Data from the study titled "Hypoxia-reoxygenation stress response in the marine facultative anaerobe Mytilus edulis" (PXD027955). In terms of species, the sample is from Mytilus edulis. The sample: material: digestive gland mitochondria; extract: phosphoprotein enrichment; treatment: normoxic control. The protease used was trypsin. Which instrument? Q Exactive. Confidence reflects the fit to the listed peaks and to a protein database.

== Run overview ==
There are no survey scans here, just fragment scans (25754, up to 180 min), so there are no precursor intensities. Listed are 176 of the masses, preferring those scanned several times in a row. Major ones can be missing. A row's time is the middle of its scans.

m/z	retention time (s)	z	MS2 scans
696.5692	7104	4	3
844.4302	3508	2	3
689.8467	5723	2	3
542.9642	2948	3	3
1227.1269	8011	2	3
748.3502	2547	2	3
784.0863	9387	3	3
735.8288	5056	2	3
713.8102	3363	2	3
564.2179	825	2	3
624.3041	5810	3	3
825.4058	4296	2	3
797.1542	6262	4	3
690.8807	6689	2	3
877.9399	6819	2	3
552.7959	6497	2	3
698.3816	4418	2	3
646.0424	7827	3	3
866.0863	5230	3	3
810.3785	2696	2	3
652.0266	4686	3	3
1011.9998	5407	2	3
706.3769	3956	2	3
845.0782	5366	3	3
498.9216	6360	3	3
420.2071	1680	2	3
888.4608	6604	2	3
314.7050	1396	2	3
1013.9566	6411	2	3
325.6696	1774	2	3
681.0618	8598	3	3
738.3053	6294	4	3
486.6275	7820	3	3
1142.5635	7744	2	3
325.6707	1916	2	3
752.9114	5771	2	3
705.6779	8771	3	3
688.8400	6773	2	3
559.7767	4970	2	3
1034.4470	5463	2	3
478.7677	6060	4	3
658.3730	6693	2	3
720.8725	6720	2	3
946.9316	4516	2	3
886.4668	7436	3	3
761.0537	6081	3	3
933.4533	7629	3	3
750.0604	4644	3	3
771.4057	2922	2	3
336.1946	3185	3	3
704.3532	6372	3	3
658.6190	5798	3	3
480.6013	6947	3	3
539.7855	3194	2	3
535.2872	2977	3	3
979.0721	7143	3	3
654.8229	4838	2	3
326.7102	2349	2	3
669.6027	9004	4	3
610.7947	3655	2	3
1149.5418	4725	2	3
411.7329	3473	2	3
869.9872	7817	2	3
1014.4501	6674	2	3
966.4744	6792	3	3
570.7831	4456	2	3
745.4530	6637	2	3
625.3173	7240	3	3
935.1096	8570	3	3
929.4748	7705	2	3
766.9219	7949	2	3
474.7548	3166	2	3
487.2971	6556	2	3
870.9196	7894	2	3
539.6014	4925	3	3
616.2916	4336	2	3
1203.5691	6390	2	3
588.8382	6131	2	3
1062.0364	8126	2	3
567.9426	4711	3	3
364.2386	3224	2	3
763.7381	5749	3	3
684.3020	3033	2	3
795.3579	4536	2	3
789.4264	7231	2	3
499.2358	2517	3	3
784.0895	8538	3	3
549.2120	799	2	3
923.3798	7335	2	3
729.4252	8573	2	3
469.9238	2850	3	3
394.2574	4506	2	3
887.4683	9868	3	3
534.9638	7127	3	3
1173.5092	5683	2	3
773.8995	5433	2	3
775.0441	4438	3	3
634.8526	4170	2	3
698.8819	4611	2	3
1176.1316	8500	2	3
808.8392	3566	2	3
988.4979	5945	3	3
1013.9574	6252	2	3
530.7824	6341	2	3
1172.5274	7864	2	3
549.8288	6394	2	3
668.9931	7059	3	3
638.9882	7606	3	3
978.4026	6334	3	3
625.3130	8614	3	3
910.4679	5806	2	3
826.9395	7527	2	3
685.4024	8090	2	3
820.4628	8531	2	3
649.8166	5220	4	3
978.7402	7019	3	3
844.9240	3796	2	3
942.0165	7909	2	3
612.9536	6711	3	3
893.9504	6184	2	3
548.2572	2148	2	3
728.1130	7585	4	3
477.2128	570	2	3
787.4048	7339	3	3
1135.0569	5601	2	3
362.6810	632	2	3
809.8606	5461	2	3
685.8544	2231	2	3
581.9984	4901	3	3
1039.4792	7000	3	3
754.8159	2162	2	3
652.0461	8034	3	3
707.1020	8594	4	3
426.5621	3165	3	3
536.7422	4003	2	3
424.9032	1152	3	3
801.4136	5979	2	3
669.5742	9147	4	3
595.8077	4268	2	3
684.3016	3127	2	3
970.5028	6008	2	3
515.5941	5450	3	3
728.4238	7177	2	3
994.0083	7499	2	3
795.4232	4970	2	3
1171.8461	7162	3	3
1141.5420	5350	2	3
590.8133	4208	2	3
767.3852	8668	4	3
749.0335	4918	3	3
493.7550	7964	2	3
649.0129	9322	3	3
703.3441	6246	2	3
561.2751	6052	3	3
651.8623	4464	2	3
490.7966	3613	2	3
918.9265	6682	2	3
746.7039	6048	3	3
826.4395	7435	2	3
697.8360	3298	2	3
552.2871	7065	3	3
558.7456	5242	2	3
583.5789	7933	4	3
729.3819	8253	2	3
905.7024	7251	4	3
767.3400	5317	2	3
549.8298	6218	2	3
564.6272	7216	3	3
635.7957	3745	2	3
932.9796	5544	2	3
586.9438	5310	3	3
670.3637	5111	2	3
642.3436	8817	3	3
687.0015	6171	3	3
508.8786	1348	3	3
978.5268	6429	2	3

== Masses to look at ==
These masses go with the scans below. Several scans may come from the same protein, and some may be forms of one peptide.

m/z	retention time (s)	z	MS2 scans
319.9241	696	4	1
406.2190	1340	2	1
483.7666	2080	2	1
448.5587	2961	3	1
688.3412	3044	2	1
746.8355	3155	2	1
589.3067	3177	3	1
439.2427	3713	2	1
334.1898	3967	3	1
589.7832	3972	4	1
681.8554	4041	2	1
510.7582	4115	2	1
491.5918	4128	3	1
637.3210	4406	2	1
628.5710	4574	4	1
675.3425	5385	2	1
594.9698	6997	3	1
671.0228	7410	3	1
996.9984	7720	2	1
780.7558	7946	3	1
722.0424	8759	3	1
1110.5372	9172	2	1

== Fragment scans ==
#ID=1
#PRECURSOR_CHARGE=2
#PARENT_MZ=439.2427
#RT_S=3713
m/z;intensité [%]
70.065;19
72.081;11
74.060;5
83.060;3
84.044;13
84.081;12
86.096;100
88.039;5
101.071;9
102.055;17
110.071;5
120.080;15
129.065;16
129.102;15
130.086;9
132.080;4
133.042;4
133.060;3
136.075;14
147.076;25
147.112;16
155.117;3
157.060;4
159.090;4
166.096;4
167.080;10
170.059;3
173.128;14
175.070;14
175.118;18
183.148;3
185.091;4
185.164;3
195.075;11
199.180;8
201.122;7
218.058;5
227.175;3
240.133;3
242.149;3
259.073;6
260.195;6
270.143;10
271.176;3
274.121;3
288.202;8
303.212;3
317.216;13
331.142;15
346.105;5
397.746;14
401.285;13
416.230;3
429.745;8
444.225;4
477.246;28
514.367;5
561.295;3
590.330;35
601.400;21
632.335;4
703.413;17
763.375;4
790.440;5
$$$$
Candidate peptides:
1. SSLLC(cam)GLK	high
Annotated peaks:
| m/z | ion |
|---|---|
| 84.081 | immonium K-NH3 |
| 86.096 | immonium L/I |
| 129.102 | y1-H2O |
| 130.086 | y1-NH3 |
| 133.042 | immonium C(cam) |
| 147.076 | a2 |
| 147.112 | y1 |
| 157.060 | b2-H2O |
| 173.128 | int. SL-CO |
| 175.070 | b2 |
| 199.180 | int. LL-CO |
| 201.122 | int. SL |
| 218.058 | int. C(cam)G |
| 227.175 | int. LL |
| 260.195 | y2 |
| 270.143 | b3-H2O |
| 274.121 | int. LC(cam) |
| 317.216 | y3 |
| 331.142 | int. LC(cam)G |
| 444.225 | int. LLC(cam)G |
| 477.246 | y4 |
| 590.330 | y5 |
| 703.413 | y6 |
| 790.440 | y7 |

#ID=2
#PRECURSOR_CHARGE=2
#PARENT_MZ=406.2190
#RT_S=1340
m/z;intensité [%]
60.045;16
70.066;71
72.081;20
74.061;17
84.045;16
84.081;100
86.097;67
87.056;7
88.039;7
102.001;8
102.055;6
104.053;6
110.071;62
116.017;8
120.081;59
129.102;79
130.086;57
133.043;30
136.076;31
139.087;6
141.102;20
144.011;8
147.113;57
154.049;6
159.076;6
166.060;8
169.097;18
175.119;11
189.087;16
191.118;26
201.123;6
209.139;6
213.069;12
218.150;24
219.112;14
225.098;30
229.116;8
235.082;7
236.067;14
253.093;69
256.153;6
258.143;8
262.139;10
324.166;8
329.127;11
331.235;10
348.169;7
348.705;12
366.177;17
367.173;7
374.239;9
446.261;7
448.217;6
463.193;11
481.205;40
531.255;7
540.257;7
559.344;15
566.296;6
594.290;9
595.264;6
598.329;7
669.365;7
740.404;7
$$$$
Candidate peptides:
1. DHIDIAK	high
Annotated peaks:
| m/z | ion |
|---|---|
| 84.081 | immonium K-NH3 |
| 86.097 | immonium L/I |
| 88.039 | a1 |
| 110.071 | immonium H |
| 129.102 | y1-H2O |
| 130.086 | y1-NH3 |
| 147.113 | y1 |
| 201.123 | y2-NH3 |
| 218.150 | y2 |
| 225.098 | a2 |
| 229.116 | int. ID |
| 235.082 | b2-H2O |
| 253.093 | b2 |
| 331.235 | y3 |
| 348.169 | b3-H2O |
| 348.705 | y6++ |
| 366.177 | b3 |
| 446.261 | y4 |
| 463.193 | b4-H2O |
| 481.205 | b4 |
| 559.344 | y5 |
| 566.296 | a5 |
| 594.290 | b5 |

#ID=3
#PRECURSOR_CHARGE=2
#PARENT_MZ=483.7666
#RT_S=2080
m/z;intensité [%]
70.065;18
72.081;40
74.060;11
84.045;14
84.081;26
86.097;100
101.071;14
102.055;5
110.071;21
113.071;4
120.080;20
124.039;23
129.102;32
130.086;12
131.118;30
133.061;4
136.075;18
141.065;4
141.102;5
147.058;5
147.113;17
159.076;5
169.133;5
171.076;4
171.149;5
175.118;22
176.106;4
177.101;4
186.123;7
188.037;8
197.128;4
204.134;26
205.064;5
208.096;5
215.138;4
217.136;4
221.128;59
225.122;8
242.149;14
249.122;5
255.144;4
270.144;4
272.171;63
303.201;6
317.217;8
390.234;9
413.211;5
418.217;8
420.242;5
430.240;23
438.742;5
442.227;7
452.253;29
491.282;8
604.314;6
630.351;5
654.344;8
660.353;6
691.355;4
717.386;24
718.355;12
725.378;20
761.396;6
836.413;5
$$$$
Candidate peptides:
1. LQAYTSVGK	high
Annotated peaks:
| m/z | ion |
|---|---|
| 72.081 | immonium V |
| 74.060 | immonium T |
| 84.045 | immonium Q-NH3 |
| 84.081 | immonium K-NH3 |
| 86.097 | immonium L/I |
| 101.071 | immonium Q |
| 129.102 | y1-H2O |
| 130.086 | y1-NH3 |
| 136.075 | immonium Y |
| 147.113 | y1 |
| 186.123 | y2-H2O |
| 204.134 | y2 |
| 225.122 | b2-NH3 |
| 242.149 | b2 |
| 303.201 | y3 |
| 390.234 | y4 |
| 418.217 | y8-H2O++ |
| 491.282 | y5 |
| 654.344 | y6 |
| 725.378 | y7 |
| 836.413 | y8-NH3 |

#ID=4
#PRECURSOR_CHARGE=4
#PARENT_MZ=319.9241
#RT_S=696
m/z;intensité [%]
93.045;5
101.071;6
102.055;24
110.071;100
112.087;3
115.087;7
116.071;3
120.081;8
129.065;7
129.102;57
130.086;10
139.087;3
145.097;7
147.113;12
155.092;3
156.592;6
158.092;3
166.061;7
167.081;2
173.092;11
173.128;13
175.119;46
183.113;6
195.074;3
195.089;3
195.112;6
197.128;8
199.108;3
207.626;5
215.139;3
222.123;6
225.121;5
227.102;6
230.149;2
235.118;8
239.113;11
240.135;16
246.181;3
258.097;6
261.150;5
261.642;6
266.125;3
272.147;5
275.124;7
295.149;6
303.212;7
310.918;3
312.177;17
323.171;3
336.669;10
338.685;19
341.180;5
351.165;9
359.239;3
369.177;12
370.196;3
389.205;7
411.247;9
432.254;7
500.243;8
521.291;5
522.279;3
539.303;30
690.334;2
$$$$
Candidate peptides:
1. EKELTHQVHR	high
Annotated peaks:
| m/z | ion |
|---|---|
| 101.071 | immonium Q |
| 102.055 | a1 |
| 110.071 | immonium H |
| 112.087 | immonium R-NH3 |
| 156.592 | y2++ |
| 158.092 | y1-NH3 |
| 175.119 | y1 |
| 197.128 | int. LT-H2O |
| 215.139 | int. LT |
| 230.149 | a2 |
| 239.113 | int. TH |
| 240.135 | b2-H2O |
| 261.642 | y4-NH3++ |
| 266.125 | int. HQ |
| 295.149 | y2-NH3 |
| 312.177 | y2 |
| 338.685 | y5++ |
| 369.177 | b3-H2O |
| 389.205 | y6++ |
| 411.247 | y3 |
| 521.291 | y4-H2O |
| 522.279 | y4-NH3 |
| 539.303 | y4 |

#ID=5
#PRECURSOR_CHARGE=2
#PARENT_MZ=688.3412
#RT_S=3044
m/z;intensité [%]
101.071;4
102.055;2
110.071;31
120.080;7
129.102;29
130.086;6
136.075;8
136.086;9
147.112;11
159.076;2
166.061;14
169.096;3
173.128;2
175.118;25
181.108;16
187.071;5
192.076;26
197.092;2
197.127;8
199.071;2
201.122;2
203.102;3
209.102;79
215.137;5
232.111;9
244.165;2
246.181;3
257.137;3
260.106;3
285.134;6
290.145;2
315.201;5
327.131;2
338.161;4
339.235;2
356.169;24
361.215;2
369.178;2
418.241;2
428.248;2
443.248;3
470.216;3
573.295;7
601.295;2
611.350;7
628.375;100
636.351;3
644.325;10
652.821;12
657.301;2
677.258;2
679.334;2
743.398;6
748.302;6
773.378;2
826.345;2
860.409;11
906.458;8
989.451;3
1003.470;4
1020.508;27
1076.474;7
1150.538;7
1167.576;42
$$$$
Candidate peptides:
1. AHFNYDPLKDR	high
Annotated peaks:
| m/z | ion |
|---|---|
| 110.071 | immonium H |
| 120.080 | immonium F |
| 136.075 | immonium Y |
| 175.118 | y1 |
| 181.108 | a2 |
| 209.102 | b2 |
| 257.137 | int. HF-CO |
| 285.134 | int. HF |
| 290.145 | y2 |
| 338.161 | b3-H2O |
| 356.169 | b3 |
| 418.241 | y3 |
| 470.216 | b4 |
| 611.350 | y5-NH3 |
| 628.375 | y5 |
| 652.821 | y10++ |
| 679.334 | parent-H2O++ |
| 743.398 | y6 |
| 748.302 | b6 |
| 906.458 | y7 |
| 1020.508 | y8 |
| 1167.576 | y9 |

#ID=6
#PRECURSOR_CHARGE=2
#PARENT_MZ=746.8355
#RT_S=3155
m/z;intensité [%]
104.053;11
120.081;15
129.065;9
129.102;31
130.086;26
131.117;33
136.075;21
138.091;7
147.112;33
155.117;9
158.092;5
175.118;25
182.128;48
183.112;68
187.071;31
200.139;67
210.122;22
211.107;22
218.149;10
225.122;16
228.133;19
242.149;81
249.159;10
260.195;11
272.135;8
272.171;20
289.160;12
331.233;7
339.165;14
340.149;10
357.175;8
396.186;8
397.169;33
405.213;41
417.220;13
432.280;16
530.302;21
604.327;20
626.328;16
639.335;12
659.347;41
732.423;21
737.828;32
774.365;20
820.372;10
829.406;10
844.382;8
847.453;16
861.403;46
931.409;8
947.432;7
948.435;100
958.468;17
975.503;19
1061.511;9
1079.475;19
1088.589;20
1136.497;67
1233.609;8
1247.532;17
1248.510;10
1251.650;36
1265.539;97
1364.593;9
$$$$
Candidate peptides:
1. QVEGMSSDELQNR	high
Annotated peaks:
| m/z | ion |
|---|---|
| 104.053 | immonium M |
| 158.092 | y1-NH3 |
| 175.118 | y1 |
| 187.071 | int. EG |
| 200.139 | a2 |
| 210.122 | b2-H2O |
| 211.107 | b2-NH3 |
| 228.133 | b2 |
| 242.149 | int. LQ |
| 272.135 | y2-NH3 |
| 289.160 | y2 |
| 339.165 | b3-H2O |
| 340.149 | b3-NH3 |
| 357.175 | b3 |
| 396.186 | b4-H2O |
| 397.169 | b4-NH3 |
| 417.220 | y3 |
| 530.302 | y4 |
| 659.347 | y5 |
| 737.828 | parent-H2O++ |
| 774.365 | y6 |
| 844.382 | y7-NH3 |
| 861.403 | y7 |
| 931.409 | y8-NH3 |
| 948.435 | y8 |
| 1079.475 | y9 |
| 1136.497 | y10 |
| 1247.532 | y11-H2O |
| 1248.510 | y11-NH3 |
| 1265.539 | y11 |

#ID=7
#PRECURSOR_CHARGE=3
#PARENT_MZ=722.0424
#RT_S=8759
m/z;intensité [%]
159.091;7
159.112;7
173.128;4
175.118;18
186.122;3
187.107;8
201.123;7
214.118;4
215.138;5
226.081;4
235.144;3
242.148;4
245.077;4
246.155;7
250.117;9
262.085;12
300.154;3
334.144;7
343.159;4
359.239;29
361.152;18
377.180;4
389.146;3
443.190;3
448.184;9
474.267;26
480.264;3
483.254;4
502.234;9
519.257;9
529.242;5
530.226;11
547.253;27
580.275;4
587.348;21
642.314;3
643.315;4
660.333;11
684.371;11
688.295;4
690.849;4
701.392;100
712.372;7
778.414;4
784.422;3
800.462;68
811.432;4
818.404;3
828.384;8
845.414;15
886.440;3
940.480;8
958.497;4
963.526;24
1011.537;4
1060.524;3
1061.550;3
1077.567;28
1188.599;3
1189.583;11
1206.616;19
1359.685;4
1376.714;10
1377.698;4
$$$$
Candidate peptides:
1. SVM(ox)NVLQGLENYVNIDIAR	high
Annotated peaks:
| m/z | ion |
|---|---|
| 159.112 | a2 |
| 175.118 | y1 |
| 186.122 | int. NV-CO |
| 187.107 | b2 |
| 214.118 | int. NV |
| 242.148 | int. LQ |
| 246.155 | y2 |
| 262.085 | int. M(ox)N |
| 300.154 | int. GLE |
| 334.144 | b3 |
| 343.159 | int. NID |
| 359.239 | y3 |
| 361.152 | int. VM(ox)N |
| 377.180 | int. NYV |
| 448.184 | b4 |
| 474.267 | y4 |
| 483.254 | b5-CH4SO |
| 519.257 | a5 |
| 529.242 | b5-H2O |
| 530.226 | b5-NH3 |
| 547.253 | b5 |
| 587.348 | y5 |
| 643.315 | b6-NH3 |
| 660.333 | b6 |
| 684.371 | y6-NH3 |
| 701.392 | y6 |
| 800.462 | y7 |
| 828.384 | b8-NH3 |
| 845.414 | b8 |
| 940.480 | b9-H2O |
| 958.497 | b9 |
| 963.526 | y8 |
| 1077.567 | y9 |
| 1188.599 | y10-H2O |
| 1189.583 | y10-NH3 |
| 1206.616 | y10 |
| 1359.685 | y12-NH3 |
| 1376.714 | y12 |

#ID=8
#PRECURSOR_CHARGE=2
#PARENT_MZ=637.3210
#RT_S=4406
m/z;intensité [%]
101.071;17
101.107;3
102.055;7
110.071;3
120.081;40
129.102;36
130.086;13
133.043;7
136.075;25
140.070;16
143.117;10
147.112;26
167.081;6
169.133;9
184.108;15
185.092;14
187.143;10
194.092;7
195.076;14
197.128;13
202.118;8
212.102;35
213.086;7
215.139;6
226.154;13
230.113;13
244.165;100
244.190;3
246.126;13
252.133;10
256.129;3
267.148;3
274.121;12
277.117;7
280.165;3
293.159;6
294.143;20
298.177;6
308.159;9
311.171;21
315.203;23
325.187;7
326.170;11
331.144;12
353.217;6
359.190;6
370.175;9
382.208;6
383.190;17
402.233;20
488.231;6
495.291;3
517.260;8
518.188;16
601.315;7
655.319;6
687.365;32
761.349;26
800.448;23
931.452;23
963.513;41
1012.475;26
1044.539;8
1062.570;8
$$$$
Candidate peptides:
1. QTIGIC(cam)LEDPK	medium
Annotated peaks:
| m/z | ion |
|---|---|
| 101.071 | a1 |
| 101.107 | immonium K |
| 102.055 | immonium E |
| 129.102 | y1-H2O |
| 130.086 | y1-NH3 |
| 133.043 | immonium C(cam) |
| 147.112 | y1 |
| 187.143 | int. TI-CO |
| 197.128 | int. TI-H2O |
| 202.118 | a2 |
| 212.102 | b2-H2O |
| 213.086 | b2-NH3 |
| 215.139 | int. TI |
| 226.154 | y2-H2O |
| 230.113 | b2 |
| 244.165 | y2 |
| 246.126 | int. IC(cam)-CO |
| 274.121 | int. IC(cam) |
| 315.203 | a3 |
| 325.187 | b3-H2O |
| 326.170 | b3-NH3 |
| 331.144 | int. GIC(cam) |
| 359.190 | y3 |
| 382.208 | b4-H2O |
| 383.190 | b4-NH3 |
| 488.231 | y4 |
| 495.291 | b5-H2O |
| 518.188 | int. C(cam)LED |
| 601.315 | y5 |
| 655.319 | b6-H2O |
| 761.349 | y6 |
| 931.452 | y8 |
| 1012.475 | b9-H2O |
| 1044.539 | y9 |

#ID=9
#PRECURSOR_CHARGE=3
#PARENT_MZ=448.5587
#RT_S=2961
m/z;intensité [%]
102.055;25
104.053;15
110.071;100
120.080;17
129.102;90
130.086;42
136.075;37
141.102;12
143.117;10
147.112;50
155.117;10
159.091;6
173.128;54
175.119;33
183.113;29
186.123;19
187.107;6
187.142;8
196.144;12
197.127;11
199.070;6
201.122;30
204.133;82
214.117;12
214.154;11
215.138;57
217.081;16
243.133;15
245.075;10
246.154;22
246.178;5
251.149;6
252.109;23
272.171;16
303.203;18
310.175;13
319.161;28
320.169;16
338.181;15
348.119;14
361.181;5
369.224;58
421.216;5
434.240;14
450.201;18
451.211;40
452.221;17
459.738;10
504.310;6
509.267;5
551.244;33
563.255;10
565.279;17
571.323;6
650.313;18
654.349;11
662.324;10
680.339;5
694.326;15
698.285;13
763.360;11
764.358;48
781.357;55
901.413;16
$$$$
Candidate peptides:
1. LESIHNVTMDGK	high
Annotated peaks:
| m/z | ion |
|---|---|
| 102.055 | immonium E |
| 104.053 | immonium M |
| 110.071 | immonium H |
| 129.102 | y1-H2O |
| 130.086 | y1-NH3 |
| 147.112 | y1 |
| 186.123 | y2-H2O |
| 187.107 | y2-NH3 |
| 204.133 | y2 |
| 215.138 | a2 |
| 243.133 | b2 |
| 319.161 | y3 |
| 320.169 | int. SIH-H2O |
| 338.181 | int. SIH |
| 348.119 | int. TMD |
| 450.201 | y4 |
| 451.211 | y8++ |
| 452.221 | int. SIHN |
| 551.244 | y5 |
| 650.313 | y6 |
| 764.358 | y7 |
| 901.413 | y8 |

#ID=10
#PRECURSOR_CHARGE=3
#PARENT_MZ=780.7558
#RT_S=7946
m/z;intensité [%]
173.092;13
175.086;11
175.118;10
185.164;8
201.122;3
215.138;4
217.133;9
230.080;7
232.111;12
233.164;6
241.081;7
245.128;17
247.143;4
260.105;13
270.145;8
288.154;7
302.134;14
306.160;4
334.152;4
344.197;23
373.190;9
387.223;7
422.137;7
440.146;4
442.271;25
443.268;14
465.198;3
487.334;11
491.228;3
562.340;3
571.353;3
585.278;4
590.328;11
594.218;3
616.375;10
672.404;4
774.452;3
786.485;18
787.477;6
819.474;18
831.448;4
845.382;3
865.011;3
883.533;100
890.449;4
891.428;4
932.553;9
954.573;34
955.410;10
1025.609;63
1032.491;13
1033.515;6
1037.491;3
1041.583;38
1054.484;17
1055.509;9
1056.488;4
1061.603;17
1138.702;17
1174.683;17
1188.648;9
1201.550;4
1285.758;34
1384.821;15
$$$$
Candidate peptides:
1. TAEYM(ox)PFVVFIAAPGIEALKR as its M+1 isotope	high
Annotated peaks:
| m/z | ion |
|---|---|
| 173.092 | b2 |
| 175.118 | y1 |
| 217.133 | int. PF-CO |
| 245.128 | int. PF |
| 247.143 | int. FV |
| 302.134 | b3 |
| 344.197 | int. PFV |
| 422.137 | int. EYM(ox)-H2O |
| 440.146 | int. EYM(ox) |
| 442.271 | y8++ |
| 465.198 | b4 |
| 487.334 | y4 |
| 491.228 | int. M(ox)PFV |
| 590.328 | int. PFVVF |
| 594.218 | b5-H2O |
| 616.375 | y5 |
| 786.485 | y7 |
| 883.533 | y8 |
| 891.428 | b8-CH4SO |
| 954.573 | y9 |
| 955.410 | b8 |
| 1025.609 | y10 |
| 1054.484 | b9 |
| 1138.702 | y11 |
| 1201.550 | b10 |
| 1285.758 | y12 |
| 1384.821 | y13 |

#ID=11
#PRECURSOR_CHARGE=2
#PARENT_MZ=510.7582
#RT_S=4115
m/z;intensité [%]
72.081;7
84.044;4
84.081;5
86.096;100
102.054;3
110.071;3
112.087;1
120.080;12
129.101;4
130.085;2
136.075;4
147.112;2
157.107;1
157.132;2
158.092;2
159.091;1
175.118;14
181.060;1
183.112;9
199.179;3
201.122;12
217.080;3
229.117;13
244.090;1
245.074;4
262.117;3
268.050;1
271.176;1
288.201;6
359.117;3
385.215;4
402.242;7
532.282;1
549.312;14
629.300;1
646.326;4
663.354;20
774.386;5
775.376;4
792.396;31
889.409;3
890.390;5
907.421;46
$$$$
Candidate peptides:
1. IDENFNLR	high
Annotated peaks:
| m/z | ion |
|---|---|
| 84.044 | immonium E-H2O |
| 86.096 | immonium L/I |
| 102.054 | immonium E |
| 112.087 | immonium R-NH3 |
| 120.080 | immonium F |
| 157.107 | y1-H2O |
| 158.092 | y1-NH3 |
| 175.118 | y1 |
| 201.122 | a2 |
| 217.080 | int. DE-CO |
| 229.117 | b2 |
| 244.090 | int. EN |
| 245.074 | int. DE |
| 262.117 | int. NF |
| 271.176 | y2-NH3 |
| 288.201 | y2 |
| 359.117 | int. DEN |
| 385.215 | y3-NH3 |
| 402.242 | y3 |
| 532.282 | y4-NH3 |
| 549.312 | y4 |
| 646.326 | y5-NH3 |
| 663.354 | y5 |
| 774.386 | y6-H2O |
| 775.376 | y6-NH3 |
| 792.396 | y6 |
| 889.409 | y7-H2O |
| 890.390 | y7-NH3 |
| 907.421 | y7 |

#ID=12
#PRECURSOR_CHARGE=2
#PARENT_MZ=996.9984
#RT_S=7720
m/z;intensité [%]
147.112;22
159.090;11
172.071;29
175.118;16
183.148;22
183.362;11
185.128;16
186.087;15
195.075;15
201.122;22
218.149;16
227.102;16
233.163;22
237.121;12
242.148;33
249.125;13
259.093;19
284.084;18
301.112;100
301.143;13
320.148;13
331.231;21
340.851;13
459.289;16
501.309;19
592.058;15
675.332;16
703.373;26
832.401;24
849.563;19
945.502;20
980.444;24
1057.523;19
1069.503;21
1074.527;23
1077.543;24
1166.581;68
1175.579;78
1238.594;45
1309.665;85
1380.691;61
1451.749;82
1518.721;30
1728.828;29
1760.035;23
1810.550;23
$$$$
Candidate peptides:
1. NGELQAAASSFEESLQIAK	high
Annotated peaks:
| m/z | ion |
|---|---|
| 147.112 | y1 |
| 172.071 | b2 |
| 201.122 | y2-NH3 |
| 218.149 | y2 |
| 284.084 | b3-NH3 |
| 301.112 | b3 |
| 331.231 | y3 |
| 459.289 | y4 |
| 1309.665 | y12 |
| 1380.691 | y13 |
| 1451.749 | y14 |

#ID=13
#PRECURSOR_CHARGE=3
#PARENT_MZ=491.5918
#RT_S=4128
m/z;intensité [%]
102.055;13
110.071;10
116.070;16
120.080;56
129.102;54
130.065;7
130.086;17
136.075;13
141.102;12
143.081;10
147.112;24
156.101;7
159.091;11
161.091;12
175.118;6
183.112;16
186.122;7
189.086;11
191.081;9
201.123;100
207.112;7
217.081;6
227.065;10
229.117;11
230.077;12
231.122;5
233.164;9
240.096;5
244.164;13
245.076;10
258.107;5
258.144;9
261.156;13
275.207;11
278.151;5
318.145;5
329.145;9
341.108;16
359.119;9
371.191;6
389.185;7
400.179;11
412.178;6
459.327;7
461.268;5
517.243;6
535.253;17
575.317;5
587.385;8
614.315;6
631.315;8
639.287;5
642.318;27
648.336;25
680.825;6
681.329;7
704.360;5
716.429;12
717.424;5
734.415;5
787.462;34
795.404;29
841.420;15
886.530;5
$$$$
Candidate peptides:
1. DLEDNVAEQAIKK	high
Annotated peaks:
| m/z | ion |
|---|---|
| 102.055 | immonium E |
| 129.102 | y1-H2O |
| 130.086 | y1-NH3 |
| 147.112 | y1 |
| 201.123 | a2 |
| 229.117 | b2 |
| 275.207 | y2 |
| 329.145 | int. DNV |
| 341.108 | int. EDN-H2O |
| 359.119 | int. EDN |
| 400.179 | int. DNVA |
| 459.327 | y4 |
| 587.385 | y5 |
| 614.315 | y11-NH3++ |
| 716.429 | y6 |
| 787.462 | y7 |
| 886.530 | y8 |

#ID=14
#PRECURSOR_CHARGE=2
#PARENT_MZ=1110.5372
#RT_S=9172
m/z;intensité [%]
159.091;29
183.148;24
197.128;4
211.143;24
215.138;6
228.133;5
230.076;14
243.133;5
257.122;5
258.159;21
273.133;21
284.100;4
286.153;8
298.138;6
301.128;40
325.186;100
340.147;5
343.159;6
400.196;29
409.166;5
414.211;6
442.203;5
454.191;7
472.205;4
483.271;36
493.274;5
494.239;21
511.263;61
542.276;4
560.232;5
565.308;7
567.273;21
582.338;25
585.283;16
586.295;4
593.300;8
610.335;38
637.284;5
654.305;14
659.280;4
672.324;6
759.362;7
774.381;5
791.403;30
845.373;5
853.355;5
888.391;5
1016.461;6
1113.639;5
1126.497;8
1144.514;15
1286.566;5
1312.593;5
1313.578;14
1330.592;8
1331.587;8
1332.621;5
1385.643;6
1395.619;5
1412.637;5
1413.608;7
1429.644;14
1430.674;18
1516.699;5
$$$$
Candidate peptides:
1. ELDNLSSEQQWVPINWVY	high
Annotated peaks:
| m/z | ion |
|---|---|
| 159.091 | immonium W |
| 215.138 | a2 |
| 243.133 | b2 |
| 325.186 | int. PIN |
| 340.147 | b3-H2O |
| 343.159 | int. LDN |
| 400.196 | int. NWV |
| 414.211 | int. QWV |
| 454.191 | b4-H2O |
| 472.205 | b4 |
| 511.263 | int. QWVP |
| 542.276 | int. QQWV |
| 567.273 | b5-H2O |
| 585.283 | b5 |
| 610.335 | int. PINWV |
| 654.305 | b6-H2O |
| 672.324 | b6 |
| 759.362 | b7 |
| 774.381 | y6-NH3 |
| 791.403 | y6 |
| 888.391 | b8 |
| 1016.461 | b9 |
| 1126.497 | b10-H2O |
| 1144.514 | b10 |
| 1312.593 | b11-H2O |
| 1313.578 | b11-NH3 |
| 1330.592 | b11 |
| 1331.587 | b11 isotope |
| 1412.637 | b12-NH3 |
| 1429.644 | b12 |

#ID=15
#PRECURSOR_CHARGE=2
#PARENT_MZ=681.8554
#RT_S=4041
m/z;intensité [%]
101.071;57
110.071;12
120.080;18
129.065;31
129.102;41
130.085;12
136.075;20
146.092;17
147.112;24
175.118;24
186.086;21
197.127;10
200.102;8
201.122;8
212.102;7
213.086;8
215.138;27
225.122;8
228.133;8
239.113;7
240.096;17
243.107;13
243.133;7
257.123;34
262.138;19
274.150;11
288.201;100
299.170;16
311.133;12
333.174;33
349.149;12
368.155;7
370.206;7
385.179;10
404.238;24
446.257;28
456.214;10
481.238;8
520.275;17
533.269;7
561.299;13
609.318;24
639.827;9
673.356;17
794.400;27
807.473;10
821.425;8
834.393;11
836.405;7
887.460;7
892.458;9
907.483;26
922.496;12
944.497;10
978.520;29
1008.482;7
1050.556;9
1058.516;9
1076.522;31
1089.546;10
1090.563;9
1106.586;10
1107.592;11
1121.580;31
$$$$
Candidate peptides:
1. AGQQALNAYLADK	high
Annotated peaks:
| m/z | ion |
|---|---|
| 101.071 | a2 |
| 129.065 | b2 |
| 129.102 | y1-H2O |
| 130.085 | y1-NH3 |
| 136.075 | immonium Y |
| 147.112 | y1 |
| 239.113 | b3-H2O |
| 240.096 | b3-NH3 |
| 257.123 | b3 |
| 262.138 | y2 |
| 299.170 | int. ALN |
| 333.174 | y3 |
| 349.149 | int. NAY |
| 368.155 | b4-NH3 |
| 370.206 | int. ALNA |
| 385.179 | b4 |
| 446.257 | y4 |
| 456.214 | b5 |
| 609.318 | y5 |
| 794.400 | y7 |
| 907.483 | y8 |
| 978.520 | y9 |
| 1089.546 | y10-NH3 |
| 1106.586 | y10 |
| 1107.592 | y10 isotope |

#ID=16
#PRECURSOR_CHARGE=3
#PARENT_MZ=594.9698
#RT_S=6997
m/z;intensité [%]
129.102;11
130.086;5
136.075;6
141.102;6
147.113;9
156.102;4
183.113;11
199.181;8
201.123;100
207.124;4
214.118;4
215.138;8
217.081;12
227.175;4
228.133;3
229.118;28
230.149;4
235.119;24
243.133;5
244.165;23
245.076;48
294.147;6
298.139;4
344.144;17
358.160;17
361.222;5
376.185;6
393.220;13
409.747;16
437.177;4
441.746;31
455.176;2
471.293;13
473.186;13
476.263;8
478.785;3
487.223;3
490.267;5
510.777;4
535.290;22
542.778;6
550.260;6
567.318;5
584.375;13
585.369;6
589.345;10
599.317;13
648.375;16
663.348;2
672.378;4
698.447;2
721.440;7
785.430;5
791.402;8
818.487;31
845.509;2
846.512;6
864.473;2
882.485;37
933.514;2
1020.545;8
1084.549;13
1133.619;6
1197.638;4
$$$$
Candidate peptides:
1. DLDEILSDPHIGALM(ox)K	high
Annotated peaks:
| m/z | ion |
|---|---|
| 129.102 | y1-H2O |
| 130.086 | y1-NH3 |
| 147.113 | y1 |
| 199.181 | int. IL-CO |
| 201.123 | a2 |
| 207.124 | int. PH-CO |
| 215.138 | int. EI-CO |
| 217.081 | int. DE-CO |
| 227.175 | int. IL |
| 229.118 | b2 |
| 230.149 | y2-CH4SO |
| 235.119 | int. PH |
| 243.133 | int. EI |
| 245.076 | int. DE |
| 294.147 | y2 |
| 344.144 | b3 |
| 358.160 | int. LDE |
| 361.222 | y7-CH4SO++ |
| 393.220 | y7++ |
| 409.747 | y8-CH4SO++ |
| 437.177 | int. SDPH |
| 441.746 | y8++ |
| 455.176 | b4-H2O |
| 471.293 | y5-CH4SO |
| 473.186 | b4 |
| 476.263 | int. PHIGA |
| 510.777 | y10-CH4SO++ |
| 535.290 | y5 |
| 542.778 | y10++ |
| 567.318 | y11-CH4SO++ |
| 584.375 | y6-CH4SO |
| 589.345 | int. PHIGAL |
| 599.317 | y11++ |
| 648.375 | y6 |
| 785.430 | y7 |
| 818.487 | y8-CH4SO |
| 882.485 | y8 |
| 933.514 | y9-CH4SO |
| 1020.545 | y10-CH4SO |
| 1084.549 | y10 |
| 1197.638 | y11 |

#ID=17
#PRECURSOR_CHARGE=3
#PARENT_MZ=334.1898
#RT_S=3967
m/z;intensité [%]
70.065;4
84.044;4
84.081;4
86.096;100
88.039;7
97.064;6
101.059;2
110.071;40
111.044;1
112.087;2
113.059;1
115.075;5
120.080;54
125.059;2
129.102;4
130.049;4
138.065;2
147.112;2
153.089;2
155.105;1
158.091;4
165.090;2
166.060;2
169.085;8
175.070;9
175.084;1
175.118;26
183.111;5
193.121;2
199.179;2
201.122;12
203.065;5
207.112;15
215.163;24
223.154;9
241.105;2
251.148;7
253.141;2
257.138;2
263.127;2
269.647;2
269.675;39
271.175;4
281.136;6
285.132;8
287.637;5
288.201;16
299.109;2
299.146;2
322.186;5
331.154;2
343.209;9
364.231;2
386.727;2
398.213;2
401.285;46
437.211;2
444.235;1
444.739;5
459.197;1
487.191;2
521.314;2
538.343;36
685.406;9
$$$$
Candidate peptides:
1. LDSFHIIR	high
Annotated peaks:
| m/z | ion |
|---|---|
| 86.096 | immonium L/I |
| 88.039 | immonium D |
| 110.071 | immonium H |
| 112.087 | immonium R-NH3 |
| 120.080 | immonium F |
| 158.091 | y1-NH3 |
| 175.070 | int. DS-CO |
| 175.118 | y1 |
| 201.122 | a2 |
| 203.065 | int. DS |
| 223.154 | int. HI-CO |
| 251.148 | int. HI |
| 257.138 | int. FH-CO |
| 269.675 | y4++ |
| 271.175 | y2-NH3 |
| 285.132 | int. FH |
| 288.201 | y2 |
| 343.209 | y5++ |
| 364.231 | int. HII |
| 386.727 | y6++ |
| 398.213 | int. FHI |
| 401.285 | y3 |
| 444.235 | y7++ |
| 487.191 | int. DSFH |
| 521.314 | y4-NH3 |
| 538.343 | y4 |
| 685.406 | y5 |

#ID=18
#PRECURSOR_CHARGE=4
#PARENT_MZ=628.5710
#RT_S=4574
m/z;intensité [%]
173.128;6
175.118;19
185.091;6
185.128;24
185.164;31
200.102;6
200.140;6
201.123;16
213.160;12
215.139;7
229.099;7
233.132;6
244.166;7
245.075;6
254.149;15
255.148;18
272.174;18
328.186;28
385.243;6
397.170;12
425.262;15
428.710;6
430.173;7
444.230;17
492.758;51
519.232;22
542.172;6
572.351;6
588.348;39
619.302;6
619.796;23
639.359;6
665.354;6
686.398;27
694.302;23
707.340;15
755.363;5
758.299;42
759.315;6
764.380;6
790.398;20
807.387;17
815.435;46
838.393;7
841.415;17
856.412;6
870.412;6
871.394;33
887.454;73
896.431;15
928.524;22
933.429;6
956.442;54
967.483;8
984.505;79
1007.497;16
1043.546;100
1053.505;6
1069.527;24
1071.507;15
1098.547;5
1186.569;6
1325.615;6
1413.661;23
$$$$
Candidate peptides:
1. IAQADDELKLPMSNPPSDVRGEK as its M+1 isotope	fairly high
Annotated peaks:
| m/z | ion |
|---|---|
| 185.128 | b2 |
| 397.170 | int. PPSD |
| 430.173 | int. PMSN |
| 444.230 | y8++ |
| 492.758 | b9++ |
| 588.348 | y5 |
| 707.340 | y13++ |
| 755.363 | b14-NH3++ |
| 790.398 | y7 |
| 838.393 | b8-H2O |
| 856.412 | b8 |
| 887.454 | y8 |
| 967.483 | b9-NH3 |
| 984.505 | b9 |
| 1098.547 | y10 |
| 1413.661 | y13 |

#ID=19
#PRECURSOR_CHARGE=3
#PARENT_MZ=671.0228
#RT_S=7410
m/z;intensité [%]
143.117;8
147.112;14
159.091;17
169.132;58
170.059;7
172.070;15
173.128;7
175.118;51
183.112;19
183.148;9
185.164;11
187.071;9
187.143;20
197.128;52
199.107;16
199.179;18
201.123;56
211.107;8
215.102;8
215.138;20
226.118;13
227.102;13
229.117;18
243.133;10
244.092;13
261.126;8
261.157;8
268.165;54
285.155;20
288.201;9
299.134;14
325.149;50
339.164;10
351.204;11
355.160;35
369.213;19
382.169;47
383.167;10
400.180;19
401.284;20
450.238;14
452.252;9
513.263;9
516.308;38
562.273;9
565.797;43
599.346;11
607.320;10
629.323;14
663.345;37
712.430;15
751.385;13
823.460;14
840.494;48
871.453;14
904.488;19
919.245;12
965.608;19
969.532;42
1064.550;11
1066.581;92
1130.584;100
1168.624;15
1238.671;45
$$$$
Candidate peptides:
1. EVNGIPVATPEQLM(ox)DIIR	high
Annotated peaks:
| m/z | ion |
|---|---|
| 175.118 | y1 |
| 201.123 | a2 |
| 211.107 | b2-H2O |
| 229.117 | b2 |
| 268.165 | int. GIP |
| 285.155 | int. NGI |
| 288.201 | y2 |
| 325.149 | b3-H2O |
| 355.160 | int. PEQ |
| 369.213 | int. PVAT |
| 382.169 | b4-H2O |
| 400.180 | b4 |
| 401.284 | y3 |
| 513.263 | b5 |
| 516.308 | y4 |
| 565.797 | y9++ |
| 599.346 | y5-CH4SO |
| 663.345 | y5 |
| 712.430 | y6-CH4SO |
| 904.488 | y7 |
| 969.532 | y8-CH4SO |
| 1066.581 | y9-CH4SO |
| 1130.584 | y9 |
| 1238.671 | y11-CH4SO |

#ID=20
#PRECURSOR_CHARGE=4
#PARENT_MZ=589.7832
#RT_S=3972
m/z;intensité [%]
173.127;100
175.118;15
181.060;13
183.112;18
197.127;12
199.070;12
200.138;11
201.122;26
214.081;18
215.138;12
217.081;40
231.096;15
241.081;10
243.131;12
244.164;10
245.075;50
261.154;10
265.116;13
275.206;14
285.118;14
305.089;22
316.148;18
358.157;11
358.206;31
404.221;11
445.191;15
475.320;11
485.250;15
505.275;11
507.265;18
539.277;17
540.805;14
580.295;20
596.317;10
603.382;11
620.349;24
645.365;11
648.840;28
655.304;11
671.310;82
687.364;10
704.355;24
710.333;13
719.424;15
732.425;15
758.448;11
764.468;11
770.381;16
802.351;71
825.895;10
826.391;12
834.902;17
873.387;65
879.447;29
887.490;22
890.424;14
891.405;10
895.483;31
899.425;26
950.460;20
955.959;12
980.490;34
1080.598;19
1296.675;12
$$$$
Candidate peptides:
1. SLDEIEEDQSEGKYEQSLKK as its M+1 isotope	high
Annotated peaks:
| m/z | ion |
|---|---|
| 173.127 | a2 |
| 183.112 | b2-H2O |
| 201.122 | b2 |
| 275.206 | y2 |
| 316.148 | b3 |
| 358.157 | int. LDE |
| 358.206 | y6-NH3++ |
| 445.191 | b4 |
| 475.320 | y4 |
| 540.805 | y9++ |
| 596.317 | y10-H2O++ |
| 603.382 | y5 |
| 648.840 | y11++ |
| 704.355 | y12-NH3++ |
| 732.425 | y6 |
| 770.381 | y13++ |
| 825.895 | y14-H2O++ |
| 826.391 | y14-NH3++ |
| 834.902 | y14++ |
| 890.424 | y15-H2O++ |
| 895.483 | y7 |
| 899.425 | y15++ |
| 955.959 | y16++ |
| 1080.598 | y9 |
| 1296.675 | y11 |

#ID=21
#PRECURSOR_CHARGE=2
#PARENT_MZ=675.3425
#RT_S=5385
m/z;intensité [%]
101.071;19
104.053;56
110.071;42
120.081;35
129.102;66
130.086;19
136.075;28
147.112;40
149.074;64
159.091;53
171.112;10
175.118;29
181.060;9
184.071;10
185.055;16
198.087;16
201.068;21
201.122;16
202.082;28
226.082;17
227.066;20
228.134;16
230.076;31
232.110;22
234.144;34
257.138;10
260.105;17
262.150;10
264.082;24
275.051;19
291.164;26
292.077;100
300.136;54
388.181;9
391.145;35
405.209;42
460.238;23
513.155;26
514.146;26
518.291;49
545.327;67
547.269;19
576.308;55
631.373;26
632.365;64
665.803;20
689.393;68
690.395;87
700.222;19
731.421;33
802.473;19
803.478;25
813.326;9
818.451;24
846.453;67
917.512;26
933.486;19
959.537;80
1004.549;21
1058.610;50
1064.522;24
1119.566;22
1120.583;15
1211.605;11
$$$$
Candidate peptides:
1. MC(cam)VLDVSPTSLK	high
Annotated peaks:
| m/z | ion |
|---|---|
| 104.053 | immonium M |
| 129.102 | y1-H2O |
| 130.086 | y1-NH3 |
| 147.112 | y1 |
| 264.082 | a2 |
| 292.077 | b2 |
| 391.145 | b3 |
| 545.327 | y5 |
| 632.365 | y6 |
| 731.421 | y7 |
| 846.453 | y8 |
| 959.537 | y9 |
| 1058.610 | y10 |
Likely co-fragmented peptide: QDGDDWILNGSK (2+, m/z 674.31): y2 234.144, y3 291.164, y4 405.209, y5 518.291, y6 631.373

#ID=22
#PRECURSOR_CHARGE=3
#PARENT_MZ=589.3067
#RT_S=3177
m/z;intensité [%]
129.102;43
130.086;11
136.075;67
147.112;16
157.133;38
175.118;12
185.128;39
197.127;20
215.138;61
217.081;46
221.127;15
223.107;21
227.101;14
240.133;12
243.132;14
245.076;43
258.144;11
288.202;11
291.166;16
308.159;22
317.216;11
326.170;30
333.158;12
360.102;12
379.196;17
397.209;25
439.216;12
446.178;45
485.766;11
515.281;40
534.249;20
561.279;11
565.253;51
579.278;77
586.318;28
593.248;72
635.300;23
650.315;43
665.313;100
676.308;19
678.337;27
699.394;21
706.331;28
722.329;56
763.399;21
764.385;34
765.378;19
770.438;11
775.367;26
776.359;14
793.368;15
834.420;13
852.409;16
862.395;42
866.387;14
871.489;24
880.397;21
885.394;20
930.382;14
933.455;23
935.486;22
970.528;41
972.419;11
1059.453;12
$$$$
Candidate peptides: no peptide assigned

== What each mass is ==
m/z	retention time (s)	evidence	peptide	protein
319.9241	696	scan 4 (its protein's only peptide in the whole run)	EKELTHQVHR	Vinculin (A0A8S3SU55) (rests on one peptide)
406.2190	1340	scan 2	DHIDIAK	NCKAP1 (A0A8S3TV25)
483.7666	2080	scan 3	LQAYTSVGK	NCKAP1 (A0A8S3TV25)
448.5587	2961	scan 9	LESIHNVTMDGK	MAGUK p55 subfamily member 6,MAGUK p55 subfamily member 2 (A0A8S3QQ05)
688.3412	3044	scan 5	AHFNYDPLKDR	MAGUK p55 subfamily member 6,MAGUK p55 subfamily member 2 (A0A8S3QQ05)
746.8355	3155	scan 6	QVEGMSSDELQNR	Outer dynein arm-docking complex subunit 4 (A0A8S3RVX5)
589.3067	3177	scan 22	unknown	-
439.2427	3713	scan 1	SSLLC(cam)GLK	MAGUK p55 subfamily member 6,MAGUK p55 subfamily member 2 (A0A8S3QQ05)
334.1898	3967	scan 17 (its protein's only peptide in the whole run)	LDSFHIIR	SLC5A11 (A0A8S3SZE4) (rests on one peptide)
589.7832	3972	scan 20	SLDEIEEDQSEGKYEQSLKK as its M+1 isotope	Outer dynein arm-docking complex subunit 4 (A0A8S3RVX5)
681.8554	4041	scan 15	AGQQALNAYLADK	EEF1B (A0A8S3PWJ8)
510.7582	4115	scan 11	IDENFNLR	MAGUK p55 subfamily member 6,MAGUK p55 subfamily member 2 (A0A8S3QQ05)
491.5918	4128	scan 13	DLEDNVAEQAIKK	Outer dynein arm-docking complex subunit 4 (A0A8S3RVX5)
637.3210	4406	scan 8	QTIGIC(cam)LEDPK (uncertain)	-
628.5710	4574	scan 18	IAQADDELKLPMSNPPSDVRGEK as its M+1 isotope	MAGUK p55 subfamily member 6,MAGUK p55 subfamily member 2 (A0A8S3QQ05)
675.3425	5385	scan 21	MC(cam)VLDVSPTSLK	MAGUK p55 subfamily member 6,MAGUK p55 subfamily member 2 (A0A8S3QQ05)
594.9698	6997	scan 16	DLDEILSDPHIGALM(ox)K	MAGUK p55 subfamily member 6,MAGUK p55 subfamily member 2 (A0A8S3QQ05)
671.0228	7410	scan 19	EVNGIPVATPEQLM(ox)DIIR	MAGUK p55 subfamily member 6,MAGUK p55 subfamily member 2 (A0A8S3QQ05)
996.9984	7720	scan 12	NGELQAAASSFEESLQIAK	Outer dynein arm-docking complex subunit 4 (A0A8S3RVX5)
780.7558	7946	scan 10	TAEYM(ox)PFVVFIAAPGIEALKR as its M+1 isotope	MAGUK p55 subfamily member 6,MAGUK p55 subfamily member 2 (A0A8S3QQ05)
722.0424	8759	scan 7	SVM(ox)NVLQGLENYVNIDIAR	NCKAP1 (A0A8S3TV25)
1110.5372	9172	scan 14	ELDNLSSEQQWVPINWVY	MAGUK p55 subfamily member 6,MAGUK p55 subfamily member 2 (A0A8S3QQ05)

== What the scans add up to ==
- Scans 1, 5, 9, 10, 11, 14, 16, 18, 19 and 21: 10 peptides of MAGUK p55 subfamily member 6,MAGUK p55 subfamily member 2 (MEDL_13447, A0A8S3QQ05). These scans cover residues 52-74, 94-109, 163-170, 194-211, 238-248, 314-321, 438-461, 465-485 and 552-569 of its 569 residues.
- Scans 2, 3 and 7: 3 peptides of NCKAP1 (MEDL_45277, A0A8S3TV25). These scans cover residues 456-464, 471-477 and 876-894 of its 1293 residues.
- Scans 6, 12, 13 and 20: 4 peptides of Outer dynein arm-docking complex subunit 4 (MEDL_26911, A0A8S3RVX5). These scans cover residues 322-341, 348-360 and 495-526 of its 798 residues.